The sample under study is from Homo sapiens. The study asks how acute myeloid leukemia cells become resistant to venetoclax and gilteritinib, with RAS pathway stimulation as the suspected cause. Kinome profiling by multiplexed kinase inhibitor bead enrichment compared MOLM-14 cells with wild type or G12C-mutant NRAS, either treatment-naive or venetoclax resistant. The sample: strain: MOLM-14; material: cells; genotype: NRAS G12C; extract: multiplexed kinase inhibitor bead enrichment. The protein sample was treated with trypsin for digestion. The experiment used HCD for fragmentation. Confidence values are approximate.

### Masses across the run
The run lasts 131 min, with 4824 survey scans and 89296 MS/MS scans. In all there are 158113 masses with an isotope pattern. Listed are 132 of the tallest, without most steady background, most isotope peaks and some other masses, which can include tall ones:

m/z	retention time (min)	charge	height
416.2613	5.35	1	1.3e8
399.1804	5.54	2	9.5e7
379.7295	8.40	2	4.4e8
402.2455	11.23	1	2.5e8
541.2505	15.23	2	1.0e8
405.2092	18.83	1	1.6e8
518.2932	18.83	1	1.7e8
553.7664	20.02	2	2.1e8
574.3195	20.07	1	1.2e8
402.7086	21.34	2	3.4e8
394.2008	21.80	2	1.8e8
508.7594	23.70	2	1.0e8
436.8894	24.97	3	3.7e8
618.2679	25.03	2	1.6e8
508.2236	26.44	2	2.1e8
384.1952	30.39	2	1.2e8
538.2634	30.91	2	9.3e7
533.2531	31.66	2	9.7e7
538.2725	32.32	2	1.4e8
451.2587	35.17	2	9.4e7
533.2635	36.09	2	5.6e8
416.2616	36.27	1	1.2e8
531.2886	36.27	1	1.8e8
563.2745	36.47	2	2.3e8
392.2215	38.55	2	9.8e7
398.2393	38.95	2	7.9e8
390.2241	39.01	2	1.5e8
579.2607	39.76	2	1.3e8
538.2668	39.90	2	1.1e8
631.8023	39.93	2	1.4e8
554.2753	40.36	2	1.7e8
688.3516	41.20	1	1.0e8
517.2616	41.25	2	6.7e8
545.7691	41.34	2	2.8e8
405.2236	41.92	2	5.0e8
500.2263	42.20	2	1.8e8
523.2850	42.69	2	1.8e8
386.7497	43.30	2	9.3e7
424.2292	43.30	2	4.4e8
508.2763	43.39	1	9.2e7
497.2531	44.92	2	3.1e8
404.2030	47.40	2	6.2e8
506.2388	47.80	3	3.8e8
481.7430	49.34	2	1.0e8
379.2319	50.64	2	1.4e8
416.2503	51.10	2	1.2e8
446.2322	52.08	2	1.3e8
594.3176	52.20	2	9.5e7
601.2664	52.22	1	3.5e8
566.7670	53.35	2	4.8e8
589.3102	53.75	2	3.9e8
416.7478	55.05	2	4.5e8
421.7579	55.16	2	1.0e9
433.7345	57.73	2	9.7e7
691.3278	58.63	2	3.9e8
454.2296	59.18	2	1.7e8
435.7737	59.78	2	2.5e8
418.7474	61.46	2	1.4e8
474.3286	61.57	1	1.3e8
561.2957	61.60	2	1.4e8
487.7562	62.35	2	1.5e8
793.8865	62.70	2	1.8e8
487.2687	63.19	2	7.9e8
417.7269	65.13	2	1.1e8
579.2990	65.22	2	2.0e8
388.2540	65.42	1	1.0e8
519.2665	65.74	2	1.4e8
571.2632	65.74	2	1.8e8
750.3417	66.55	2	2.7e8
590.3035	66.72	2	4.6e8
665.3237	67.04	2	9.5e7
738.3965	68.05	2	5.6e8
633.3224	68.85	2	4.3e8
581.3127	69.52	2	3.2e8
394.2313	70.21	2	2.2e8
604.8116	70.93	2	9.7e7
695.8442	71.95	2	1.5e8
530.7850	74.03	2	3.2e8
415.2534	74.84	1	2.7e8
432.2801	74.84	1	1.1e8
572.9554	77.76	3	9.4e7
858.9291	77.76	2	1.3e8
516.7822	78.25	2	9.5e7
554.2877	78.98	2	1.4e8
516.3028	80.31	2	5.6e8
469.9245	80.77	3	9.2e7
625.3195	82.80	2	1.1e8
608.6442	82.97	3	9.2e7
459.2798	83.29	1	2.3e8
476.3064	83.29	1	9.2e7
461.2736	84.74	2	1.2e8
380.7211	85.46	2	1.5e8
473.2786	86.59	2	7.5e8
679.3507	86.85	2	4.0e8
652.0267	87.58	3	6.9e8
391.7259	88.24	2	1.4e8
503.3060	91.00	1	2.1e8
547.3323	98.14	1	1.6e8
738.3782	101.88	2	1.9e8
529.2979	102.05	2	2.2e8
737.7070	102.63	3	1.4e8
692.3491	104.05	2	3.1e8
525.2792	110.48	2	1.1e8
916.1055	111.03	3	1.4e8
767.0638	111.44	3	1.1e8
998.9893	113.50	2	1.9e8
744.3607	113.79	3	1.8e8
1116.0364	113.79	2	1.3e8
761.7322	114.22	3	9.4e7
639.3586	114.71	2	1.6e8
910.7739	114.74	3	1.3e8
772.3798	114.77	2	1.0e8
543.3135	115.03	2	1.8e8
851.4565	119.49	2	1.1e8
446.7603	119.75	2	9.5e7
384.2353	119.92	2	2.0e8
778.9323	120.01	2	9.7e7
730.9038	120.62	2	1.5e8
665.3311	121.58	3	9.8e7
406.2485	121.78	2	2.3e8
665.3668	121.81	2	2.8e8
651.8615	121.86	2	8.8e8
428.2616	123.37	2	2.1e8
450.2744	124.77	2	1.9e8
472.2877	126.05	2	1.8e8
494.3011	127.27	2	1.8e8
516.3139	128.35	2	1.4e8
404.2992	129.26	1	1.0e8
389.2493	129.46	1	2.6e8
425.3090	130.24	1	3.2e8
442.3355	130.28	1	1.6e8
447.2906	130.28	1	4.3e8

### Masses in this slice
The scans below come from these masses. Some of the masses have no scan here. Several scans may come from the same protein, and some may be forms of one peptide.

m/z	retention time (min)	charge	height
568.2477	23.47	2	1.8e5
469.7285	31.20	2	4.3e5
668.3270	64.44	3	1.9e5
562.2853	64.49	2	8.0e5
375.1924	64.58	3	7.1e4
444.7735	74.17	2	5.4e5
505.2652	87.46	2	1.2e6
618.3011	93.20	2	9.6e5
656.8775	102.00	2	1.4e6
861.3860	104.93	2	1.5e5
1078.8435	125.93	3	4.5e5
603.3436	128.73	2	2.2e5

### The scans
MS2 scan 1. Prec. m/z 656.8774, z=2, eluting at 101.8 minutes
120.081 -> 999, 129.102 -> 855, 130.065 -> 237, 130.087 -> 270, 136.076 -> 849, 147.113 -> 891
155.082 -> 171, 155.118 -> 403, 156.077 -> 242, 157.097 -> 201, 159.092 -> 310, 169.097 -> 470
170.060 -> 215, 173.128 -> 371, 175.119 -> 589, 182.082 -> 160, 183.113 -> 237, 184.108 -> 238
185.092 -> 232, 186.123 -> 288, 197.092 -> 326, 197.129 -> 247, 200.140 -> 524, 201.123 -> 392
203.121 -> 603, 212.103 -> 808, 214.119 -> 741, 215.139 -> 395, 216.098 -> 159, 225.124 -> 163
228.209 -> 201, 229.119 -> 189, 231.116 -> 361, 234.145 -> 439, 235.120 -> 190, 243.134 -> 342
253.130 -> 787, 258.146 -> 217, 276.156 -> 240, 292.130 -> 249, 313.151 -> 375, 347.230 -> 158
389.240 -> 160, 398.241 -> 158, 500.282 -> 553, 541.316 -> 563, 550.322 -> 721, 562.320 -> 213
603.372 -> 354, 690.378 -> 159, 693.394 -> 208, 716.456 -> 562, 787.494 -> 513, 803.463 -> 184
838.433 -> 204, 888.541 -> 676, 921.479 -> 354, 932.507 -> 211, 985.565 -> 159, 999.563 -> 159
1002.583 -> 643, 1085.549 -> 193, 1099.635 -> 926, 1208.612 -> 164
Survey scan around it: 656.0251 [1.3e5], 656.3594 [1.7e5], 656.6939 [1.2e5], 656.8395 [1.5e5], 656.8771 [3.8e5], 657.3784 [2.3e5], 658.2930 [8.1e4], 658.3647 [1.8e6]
Candidates:
1) VNPNTALTLLEK (prob. 0.99)
Assigned peaks: y1-18 at 129.10; y1-17 at 130.09; y1 at 147.11; a2 at 186.12; b2-17 at 197.09; b2 at 214.12; y2-18 at 258.15; y2 at 276.16; int. PNT at 313.15; y3 at 389.24; y10-18^2+ at 541.32; y10^2+ at 550.32; y5 at 603.37; y6 at 716.46; y7 at 787.49; y8 at 888.54; y9-17 at 985.57; y9 at 1002.58; y10 at 1099.64

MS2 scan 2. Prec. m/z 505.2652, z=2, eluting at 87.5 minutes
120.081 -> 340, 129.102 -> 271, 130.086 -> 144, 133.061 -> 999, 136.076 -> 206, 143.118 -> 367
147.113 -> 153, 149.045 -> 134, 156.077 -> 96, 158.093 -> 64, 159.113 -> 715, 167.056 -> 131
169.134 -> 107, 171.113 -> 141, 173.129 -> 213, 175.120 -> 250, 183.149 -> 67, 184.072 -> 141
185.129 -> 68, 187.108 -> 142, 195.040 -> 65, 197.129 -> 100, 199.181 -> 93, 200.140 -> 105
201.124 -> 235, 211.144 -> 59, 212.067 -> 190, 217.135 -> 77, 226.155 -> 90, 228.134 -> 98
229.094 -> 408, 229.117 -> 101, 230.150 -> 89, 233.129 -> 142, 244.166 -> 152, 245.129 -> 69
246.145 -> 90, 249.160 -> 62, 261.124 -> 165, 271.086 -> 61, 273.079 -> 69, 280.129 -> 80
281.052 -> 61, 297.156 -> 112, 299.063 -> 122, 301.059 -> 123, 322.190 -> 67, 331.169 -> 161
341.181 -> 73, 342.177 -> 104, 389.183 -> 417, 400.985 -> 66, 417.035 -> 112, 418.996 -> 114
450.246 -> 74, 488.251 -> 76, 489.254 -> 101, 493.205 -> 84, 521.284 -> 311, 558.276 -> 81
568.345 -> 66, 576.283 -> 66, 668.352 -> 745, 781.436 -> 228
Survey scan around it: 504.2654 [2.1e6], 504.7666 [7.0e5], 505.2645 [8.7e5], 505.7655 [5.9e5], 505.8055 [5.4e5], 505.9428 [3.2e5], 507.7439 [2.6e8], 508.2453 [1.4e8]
Candidates:
1) NNIFAQFR (prob. 0.99)
Assigned peaks: immonium F at 120.08; y1-17 at 158.09; y1 at 175.12; b2-17 at 212.07; b2 at 229.09; y2 at 322.19; b3 at 342.18; y3 at 450.25; y4 at 521.28; y5 at 668.35; y6 at 781.44

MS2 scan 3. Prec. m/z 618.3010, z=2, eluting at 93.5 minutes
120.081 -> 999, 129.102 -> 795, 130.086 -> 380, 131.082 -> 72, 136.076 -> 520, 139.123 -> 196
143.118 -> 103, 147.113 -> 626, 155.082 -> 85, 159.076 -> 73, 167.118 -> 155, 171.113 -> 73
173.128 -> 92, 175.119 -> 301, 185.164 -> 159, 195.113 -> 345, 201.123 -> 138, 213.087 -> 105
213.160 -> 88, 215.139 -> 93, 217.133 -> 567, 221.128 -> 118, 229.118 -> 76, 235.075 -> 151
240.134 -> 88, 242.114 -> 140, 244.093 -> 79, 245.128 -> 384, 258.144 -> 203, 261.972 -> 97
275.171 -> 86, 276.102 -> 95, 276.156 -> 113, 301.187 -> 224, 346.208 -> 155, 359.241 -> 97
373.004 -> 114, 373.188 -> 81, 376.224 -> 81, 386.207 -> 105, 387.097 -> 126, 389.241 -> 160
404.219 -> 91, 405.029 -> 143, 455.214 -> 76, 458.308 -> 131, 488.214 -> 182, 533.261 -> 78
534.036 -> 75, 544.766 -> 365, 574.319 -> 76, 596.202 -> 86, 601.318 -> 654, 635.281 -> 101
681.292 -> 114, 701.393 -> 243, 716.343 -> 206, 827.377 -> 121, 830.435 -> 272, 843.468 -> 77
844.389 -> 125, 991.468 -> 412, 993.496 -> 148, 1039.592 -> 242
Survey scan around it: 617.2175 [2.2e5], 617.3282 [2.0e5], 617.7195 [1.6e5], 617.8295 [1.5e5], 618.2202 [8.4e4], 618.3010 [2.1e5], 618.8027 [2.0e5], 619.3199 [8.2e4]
Candidates:
1) FPFQDPDLEK (prob. 0.99)
Assigned peaks: immonium F at 120.08; y1-18 at 129.10; y1-17 at 130.09; y1 at 147.11; int. DL-28 at 201.12; int. DP at 213.09; a2 at 217.13; int. DL at 229.12; int. QD at 244.09; b2 at 245.13; y2-18 at 258.14; y2 at 276.16; int. PFQ at 373.19; y3 at 389.24; int. PDLE at 455.21; int. PFQD at 488.21; y9^2+ at 544.77; y5 at 601.32; b5 at 635.28; y6 at 716.34; y7-17 at 827.38; y8 at 991.47

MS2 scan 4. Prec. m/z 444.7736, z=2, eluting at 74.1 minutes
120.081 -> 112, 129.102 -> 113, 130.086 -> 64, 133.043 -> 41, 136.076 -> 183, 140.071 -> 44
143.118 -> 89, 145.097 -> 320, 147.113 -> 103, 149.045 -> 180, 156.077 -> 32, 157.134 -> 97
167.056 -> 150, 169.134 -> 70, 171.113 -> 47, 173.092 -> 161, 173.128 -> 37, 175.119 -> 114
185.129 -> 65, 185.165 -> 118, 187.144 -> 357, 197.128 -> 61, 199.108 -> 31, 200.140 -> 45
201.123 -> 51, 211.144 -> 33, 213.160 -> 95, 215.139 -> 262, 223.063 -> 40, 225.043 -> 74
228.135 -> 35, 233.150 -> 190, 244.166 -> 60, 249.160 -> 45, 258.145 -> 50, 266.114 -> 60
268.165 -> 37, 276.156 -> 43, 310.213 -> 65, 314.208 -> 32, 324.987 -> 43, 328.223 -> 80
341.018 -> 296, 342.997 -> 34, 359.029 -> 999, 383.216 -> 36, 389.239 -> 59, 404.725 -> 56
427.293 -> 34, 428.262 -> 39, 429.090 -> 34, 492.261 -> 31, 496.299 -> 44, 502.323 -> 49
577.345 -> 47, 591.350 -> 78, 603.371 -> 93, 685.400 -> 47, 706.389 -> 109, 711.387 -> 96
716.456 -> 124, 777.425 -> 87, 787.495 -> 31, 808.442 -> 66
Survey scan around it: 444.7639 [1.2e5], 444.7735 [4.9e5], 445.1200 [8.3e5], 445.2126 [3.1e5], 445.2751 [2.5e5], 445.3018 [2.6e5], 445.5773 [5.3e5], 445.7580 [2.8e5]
Relative to scan 1, this peptide measures about 424.21 Da lighter. Shared peaks include that scan's y1, y2, y3, y5, y6 and y7.
Candidates:
1) TALTLLEK (prob. 0.99)
Assigned peaks: y1-18 at 129.10; y1-17 at 130.09; a2 at 145.10; y1 at 147.11; b2 at 173.09; y2-18 at 258.15; b3-18 at 268.17; y2 at 276.16; y3 at 389.24; y4 at 502.32; y5 at 603.37; y6 at 716.46; y7 at 787.50

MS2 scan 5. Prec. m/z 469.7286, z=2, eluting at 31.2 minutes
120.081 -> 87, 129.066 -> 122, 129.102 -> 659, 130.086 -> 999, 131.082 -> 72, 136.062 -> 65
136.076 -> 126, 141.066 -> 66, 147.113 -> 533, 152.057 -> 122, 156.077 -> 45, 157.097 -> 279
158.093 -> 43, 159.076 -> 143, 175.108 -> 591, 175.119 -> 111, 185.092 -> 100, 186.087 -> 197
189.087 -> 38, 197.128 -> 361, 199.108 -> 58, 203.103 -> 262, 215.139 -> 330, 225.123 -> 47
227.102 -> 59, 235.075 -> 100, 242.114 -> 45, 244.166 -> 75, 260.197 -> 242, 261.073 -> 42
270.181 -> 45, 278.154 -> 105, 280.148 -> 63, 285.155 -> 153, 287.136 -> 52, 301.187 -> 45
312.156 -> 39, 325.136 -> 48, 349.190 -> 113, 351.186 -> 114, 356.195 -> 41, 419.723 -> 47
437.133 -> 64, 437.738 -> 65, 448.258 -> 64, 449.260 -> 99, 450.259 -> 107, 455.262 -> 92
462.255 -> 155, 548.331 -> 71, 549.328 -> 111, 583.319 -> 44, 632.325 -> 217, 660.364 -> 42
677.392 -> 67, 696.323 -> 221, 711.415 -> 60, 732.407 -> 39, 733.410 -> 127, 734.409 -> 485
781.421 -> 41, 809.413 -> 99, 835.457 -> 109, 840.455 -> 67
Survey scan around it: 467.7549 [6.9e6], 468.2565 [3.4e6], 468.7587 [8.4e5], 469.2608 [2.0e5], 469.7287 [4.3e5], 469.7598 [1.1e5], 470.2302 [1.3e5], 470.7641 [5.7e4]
Candidates:
1) EISM(ox)SDLK (prob. 0.99)
Assigned peaks: y1-18 at 129.10; y1-17 at 130.09; y1 at 147.11; a2 at 215.14; b2-18 at 225.12; y2 at 260.20; b3-18 at 312.16; int. SM(ox)SD at 437.13; y4 at 462.26; y6-64 at 632.33; y6 at 696.32; y7 at 809.41

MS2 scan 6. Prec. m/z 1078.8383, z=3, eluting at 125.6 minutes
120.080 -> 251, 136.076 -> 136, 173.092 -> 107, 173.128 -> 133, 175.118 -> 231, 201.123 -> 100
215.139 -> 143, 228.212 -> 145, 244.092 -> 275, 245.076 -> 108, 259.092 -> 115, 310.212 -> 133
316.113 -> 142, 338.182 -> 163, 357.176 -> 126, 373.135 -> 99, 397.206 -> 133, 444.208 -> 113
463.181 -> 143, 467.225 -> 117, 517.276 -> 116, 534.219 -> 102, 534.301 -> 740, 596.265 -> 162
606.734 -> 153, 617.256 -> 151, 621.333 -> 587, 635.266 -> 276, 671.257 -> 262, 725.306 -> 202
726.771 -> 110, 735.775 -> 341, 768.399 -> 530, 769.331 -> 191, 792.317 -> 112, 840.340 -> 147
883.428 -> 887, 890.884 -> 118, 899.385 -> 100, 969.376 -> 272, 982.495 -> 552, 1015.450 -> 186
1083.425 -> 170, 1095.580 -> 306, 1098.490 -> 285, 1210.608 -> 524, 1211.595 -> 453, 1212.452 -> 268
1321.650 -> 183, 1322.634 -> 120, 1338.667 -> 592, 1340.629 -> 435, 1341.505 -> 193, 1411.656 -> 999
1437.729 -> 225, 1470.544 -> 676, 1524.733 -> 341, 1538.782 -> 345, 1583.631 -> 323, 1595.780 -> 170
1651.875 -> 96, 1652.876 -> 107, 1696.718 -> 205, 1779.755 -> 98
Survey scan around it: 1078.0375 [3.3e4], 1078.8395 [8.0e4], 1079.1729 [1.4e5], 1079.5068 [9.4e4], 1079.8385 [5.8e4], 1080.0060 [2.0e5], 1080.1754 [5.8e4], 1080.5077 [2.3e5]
Candidates:
1) HSLEEEDENEEEILTVQDLVDFSPVYR (prob. 0.99)
Assigned peaks: immonium F at 120.08; immonium Y at 136.08; int. SL-28 at 173.13; y1 at 175.12; int. SL at 201.12; int. LT at 215.14; int. EN at 244.09; int. ED at 245.08; int. EE at 259.09; b3 at 338.18; int. QDL at 357.18; int. ENE at 373.14; int. TVQD at 444.21; b4 at 467.23; y4-17 at 517.28; y4 at 534.30; b5 at 596.27; b10^2+ at 606.73; y5 at 621.33; b11^2+ at 671.26; b6 at 725.31; b12-18^2+ at 726.77; b12^2+ at 735.78; y6 at 768.40; b13^2+ at 792.32; b7 at 840.34; y7 at 883.43; b15^2+ at 899.39; b8 at 969.38; y8 at 982.50; b9 at 1083.43; y9 at 1095.58; y10 at 1210.61; b10 at 1212.45; y11-17 at 1321.65; y11 at 1338.67; b11 at 1341.51; y12 at 1437.73; b12 at 1470.54; y13 at 1538.78; b13 at 1583.63; y14 at 1651.88; y14 isotope at 1652.88; b14 at 1696.72; b15-18 at 1779.76

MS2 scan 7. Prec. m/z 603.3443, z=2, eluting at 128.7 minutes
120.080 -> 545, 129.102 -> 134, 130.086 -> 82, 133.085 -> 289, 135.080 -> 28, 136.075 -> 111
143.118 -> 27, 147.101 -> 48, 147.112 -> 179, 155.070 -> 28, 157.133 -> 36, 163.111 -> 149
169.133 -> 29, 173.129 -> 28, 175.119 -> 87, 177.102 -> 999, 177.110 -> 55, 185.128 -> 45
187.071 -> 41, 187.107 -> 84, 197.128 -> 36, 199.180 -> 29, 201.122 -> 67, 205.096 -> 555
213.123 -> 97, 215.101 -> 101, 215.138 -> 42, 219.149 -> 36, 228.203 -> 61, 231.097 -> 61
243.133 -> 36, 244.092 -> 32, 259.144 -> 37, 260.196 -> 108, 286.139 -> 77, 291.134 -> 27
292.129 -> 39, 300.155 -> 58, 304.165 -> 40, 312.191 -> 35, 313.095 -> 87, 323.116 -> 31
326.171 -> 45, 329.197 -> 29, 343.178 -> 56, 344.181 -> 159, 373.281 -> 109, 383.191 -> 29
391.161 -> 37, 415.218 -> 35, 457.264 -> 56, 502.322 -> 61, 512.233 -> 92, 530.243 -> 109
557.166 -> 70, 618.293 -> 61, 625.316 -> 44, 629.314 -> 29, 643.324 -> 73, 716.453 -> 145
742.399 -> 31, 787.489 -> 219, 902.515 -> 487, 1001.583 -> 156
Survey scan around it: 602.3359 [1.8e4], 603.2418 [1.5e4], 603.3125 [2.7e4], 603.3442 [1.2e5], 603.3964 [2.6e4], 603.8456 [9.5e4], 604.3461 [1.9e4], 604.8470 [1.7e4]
Candidates:
1) GFVDAITELLK (prob. 0.99)
Assigned peaks: immonium F at 120.08; y1-18 at 129.10; y1-17 at 130.09; y1 at 147.11; int. AI-28 at 157.13; a2 at 177.10; int. AI at 185.13; int. DA at 187.07; int. VD-28 at 187.11; int. IT-18 at 197.13; b2 at 205.10; int. VD at 215.10; int. IT at 215.14; int. TE at 231.10; int. EL at 243.13; y2 at 260.20; int. VDA at 286.14; int. DAI at 300.16; b3 at 304.17; int. ITE-18 at 326.17; int. ITE at 344.18; y3 at 373.28; int. AITE at 415.22; int. ITEL at 457.26; y4 at 502.32; y6 at 716.45; y7 at 787.49; y8 at 902.52; y9 at 1001.58

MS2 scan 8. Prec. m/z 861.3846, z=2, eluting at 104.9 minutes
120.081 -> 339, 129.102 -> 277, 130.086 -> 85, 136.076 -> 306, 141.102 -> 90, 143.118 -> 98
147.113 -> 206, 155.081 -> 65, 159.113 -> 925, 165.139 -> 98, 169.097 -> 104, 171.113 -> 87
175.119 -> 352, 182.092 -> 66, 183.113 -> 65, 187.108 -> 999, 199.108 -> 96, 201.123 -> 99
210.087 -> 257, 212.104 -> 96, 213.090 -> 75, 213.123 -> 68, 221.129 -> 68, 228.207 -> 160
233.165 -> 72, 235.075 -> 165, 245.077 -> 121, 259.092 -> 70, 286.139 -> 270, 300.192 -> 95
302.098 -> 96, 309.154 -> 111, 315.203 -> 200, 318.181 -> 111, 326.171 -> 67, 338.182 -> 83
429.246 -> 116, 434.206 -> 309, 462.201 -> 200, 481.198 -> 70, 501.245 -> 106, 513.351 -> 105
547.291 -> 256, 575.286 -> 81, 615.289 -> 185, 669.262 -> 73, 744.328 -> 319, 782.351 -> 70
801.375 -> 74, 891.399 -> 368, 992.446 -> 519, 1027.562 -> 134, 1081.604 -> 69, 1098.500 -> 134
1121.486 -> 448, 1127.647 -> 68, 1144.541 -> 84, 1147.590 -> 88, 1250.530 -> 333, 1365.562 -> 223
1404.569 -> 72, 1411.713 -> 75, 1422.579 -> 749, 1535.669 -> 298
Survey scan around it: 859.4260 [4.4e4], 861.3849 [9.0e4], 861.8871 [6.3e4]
Candidates:
1) SVLGDEETFENYYR (prob. 0.99)
Assigned peaks: immonium F at 120.08; immonium Y at 136.08; int. LG-28 at 143.12; a2 at 159.11; b2-18 at 169.10; int. LG at 171.11; y1 at 175.12; b2 at 187.11; int. DE at 245.08; int. EE at 259.09; int. LGD at 286.14; b3 at 300.19; int. GDE at 302.10; y2 at 338.18; y3 at 501.25; y4 at 615.29; y5 at 744.33; y6 at 891.40; y7 at 992.45; y8 at 1121.49; y9 at 1250.53; y10 at 1365.56; y11-18 at 1404.57; y11 at 1422.58; y12 at 1535.67

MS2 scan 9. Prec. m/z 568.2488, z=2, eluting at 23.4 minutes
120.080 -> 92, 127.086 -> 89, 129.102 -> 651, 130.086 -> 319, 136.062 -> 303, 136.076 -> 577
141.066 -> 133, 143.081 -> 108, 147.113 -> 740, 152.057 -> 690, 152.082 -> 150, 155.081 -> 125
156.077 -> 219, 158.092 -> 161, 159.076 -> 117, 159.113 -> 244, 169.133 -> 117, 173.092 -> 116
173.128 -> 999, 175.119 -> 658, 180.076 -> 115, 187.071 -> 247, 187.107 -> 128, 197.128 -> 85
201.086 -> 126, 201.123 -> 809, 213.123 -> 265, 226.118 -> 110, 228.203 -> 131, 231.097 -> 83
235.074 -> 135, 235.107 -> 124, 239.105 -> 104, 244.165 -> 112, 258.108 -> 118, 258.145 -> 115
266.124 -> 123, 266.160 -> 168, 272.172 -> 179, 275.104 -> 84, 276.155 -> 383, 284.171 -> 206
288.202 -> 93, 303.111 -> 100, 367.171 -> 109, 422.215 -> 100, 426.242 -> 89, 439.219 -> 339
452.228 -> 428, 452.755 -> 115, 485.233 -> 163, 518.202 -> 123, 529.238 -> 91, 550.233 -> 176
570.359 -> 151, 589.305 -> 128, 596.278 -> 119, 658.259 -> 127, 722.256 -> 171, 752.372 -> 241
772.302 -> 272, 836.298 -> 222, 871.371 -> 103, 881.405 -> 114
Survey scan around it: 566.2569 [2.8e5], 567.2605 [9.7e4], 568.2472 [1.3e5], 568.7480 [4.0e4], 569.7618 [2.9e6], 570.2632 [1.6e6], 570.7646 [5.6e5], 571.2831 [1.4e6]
Candidates:
1) SLVNGM(ox)SQHM(ox) (prob. 0.98)
Assigned peaks: a2 at 173.13; b2 at 201.12; y2 at 303.11; y3-64 at 367.17; y4 at 518.20; y6-64 at 658.26; y6 at 722.26; y7-64 at 772.30; y7 at 836.30; y8-64 at 871.37

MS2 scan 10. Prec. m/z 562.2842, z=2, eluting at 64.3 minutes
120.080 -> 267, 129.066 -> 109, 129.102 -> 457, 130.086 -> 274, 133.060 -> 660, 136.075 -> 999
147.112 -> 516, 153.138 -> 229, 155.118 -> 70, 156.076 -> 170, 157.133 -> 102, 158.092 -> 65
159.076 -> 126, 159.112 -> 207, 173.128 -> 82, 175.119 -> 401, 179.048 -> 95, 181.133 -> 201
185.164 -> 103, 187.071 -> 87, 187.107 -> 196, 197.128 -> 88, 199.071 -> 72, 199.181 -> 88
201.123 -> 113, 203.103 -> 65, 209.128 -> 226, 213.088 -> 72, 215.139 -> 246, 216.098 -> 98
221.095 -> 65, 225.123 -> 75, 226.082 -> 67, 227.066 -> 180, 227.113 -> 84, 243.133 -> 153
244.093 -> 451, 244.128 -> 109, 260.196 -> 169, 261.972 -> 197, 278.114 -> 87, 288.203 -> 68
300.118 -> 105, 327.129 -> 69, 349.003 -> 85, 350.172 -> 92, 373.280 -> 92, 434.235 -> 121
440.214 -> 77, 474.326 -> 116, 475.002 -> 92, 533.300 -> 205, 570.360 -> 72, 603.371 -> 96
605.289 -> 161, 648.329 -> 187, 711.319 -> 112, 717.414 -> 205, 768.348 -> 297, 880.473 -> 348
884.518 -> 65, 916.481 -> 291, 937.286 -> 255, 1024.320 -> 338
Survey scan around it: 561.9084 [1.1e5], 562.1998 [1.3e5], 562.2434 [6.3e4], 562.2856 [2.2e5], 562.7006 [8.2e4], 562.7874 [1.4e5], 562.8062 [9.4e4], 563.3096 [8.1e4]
Candidates:
1) DQYNETLLK (prob. 0.99)
Assigned peaks: y1-18 at 129.10; y1-17 at 130.09; immonium Y at 136.08; y1 at 147.11; a2 at 216.10; b2-18 at 226.08; b2-17 at 227.07; b2 at 244.09; y2 at 260.20; y3 at 373.28; y4 at 474.33; y5 at 603.37; y6 at 717.41; y7 at 880.47

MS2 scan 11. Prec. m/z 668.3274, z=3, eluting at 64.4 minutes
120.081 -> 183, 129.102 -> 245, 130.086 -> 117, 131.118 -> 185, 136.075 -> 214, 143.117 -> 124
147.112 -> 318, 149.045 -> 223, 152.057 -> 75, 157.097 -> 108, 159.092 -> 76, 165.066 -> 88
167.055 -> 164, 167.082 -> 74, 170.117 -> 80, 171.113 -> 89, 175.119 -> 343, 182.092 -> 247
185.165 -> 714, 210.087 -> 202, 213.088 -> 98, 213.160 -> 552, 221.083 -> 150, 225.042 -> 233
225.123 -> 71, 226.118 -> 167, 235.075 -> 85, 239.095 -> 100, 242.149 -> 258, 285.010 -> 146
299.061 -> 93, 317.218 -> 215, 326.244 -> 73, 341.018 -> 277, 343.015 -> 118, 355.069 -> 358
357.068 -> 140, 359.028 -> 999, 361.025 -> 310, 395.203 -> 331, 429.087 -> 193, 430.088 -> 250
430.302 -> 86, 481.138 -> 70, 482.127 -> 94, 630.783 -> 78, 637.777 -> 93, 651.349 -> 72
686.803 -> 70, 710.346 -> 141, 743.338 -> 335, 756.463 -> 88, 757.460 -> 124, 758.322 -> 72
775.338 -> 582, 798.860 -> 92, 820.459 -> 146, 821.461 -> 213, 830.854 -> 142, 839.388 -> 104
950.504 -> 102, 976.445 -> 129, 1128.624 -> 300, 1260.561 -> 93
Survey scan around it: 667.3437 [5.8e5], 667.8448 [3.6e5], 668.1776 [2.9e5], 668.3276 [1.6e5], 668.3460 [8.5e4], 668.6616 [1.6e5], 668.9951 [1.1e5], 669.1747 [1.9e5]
Candidates:
1) LVLQPQSNM(ox)HETVDGYR (prob. 0.99)
Assigned peaks: immonium Y at 136.08; y1 at 175.12; a2 at 185.17; b2 at 213.16; b3 at 326.24; y3 at 395.20; y6 at 710.35; y13-64^2+ at 743.34; y13^2+ at 775.34; y14-17^2+ at 830.85; y7 at 839.39; y8 at 976.45; y11-64 at 1260.56

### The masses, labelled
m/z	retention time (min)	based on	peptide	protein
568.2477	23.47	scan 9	SLVNGM(ox)SQHM(ox)	EXOC6
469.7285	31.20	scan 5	EISM(ox)SDLK	EXOC6
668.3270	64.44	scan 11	LVLQPQSNM(ox)HETVDGYR	EXOC6
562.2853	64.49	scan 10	DQYNETLLK	EXOC6
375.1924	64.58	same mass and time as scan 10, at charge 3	DQYNETLLK	EXOC6
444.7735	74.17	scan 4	TALTLLEK	EXOC6 (or a close relative)
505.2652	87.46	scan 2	NNIFAQFR	EXOC6
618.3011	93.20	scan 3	FPFQDPDLEK	EXOC6
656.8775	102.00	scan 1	VNPNTALTLLEK	EXOC6
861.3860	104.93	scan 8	SVLGDEETFENYYR	EXOC6
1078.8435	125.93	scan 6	HSLEEEDENEEEILTVQDLVDFSPVYR	EXOC6
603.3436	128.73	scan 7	GFVDAITELLK	EXOC6

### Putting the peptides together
- Scans 1, 2, 3, 4, 5, 6, 7, 8, 9, 10 and 11: 11 peptides of Exocyst complex component 6 (EXOC6, Q8TAG9). These scans cover residues 72-82, 194-201, 262-288, 294-307, 316-332, 422-430, 463-472, 750-761, 769-776 and 795-804 of its 804 residues. 1 of the peptides could also come from a close relative.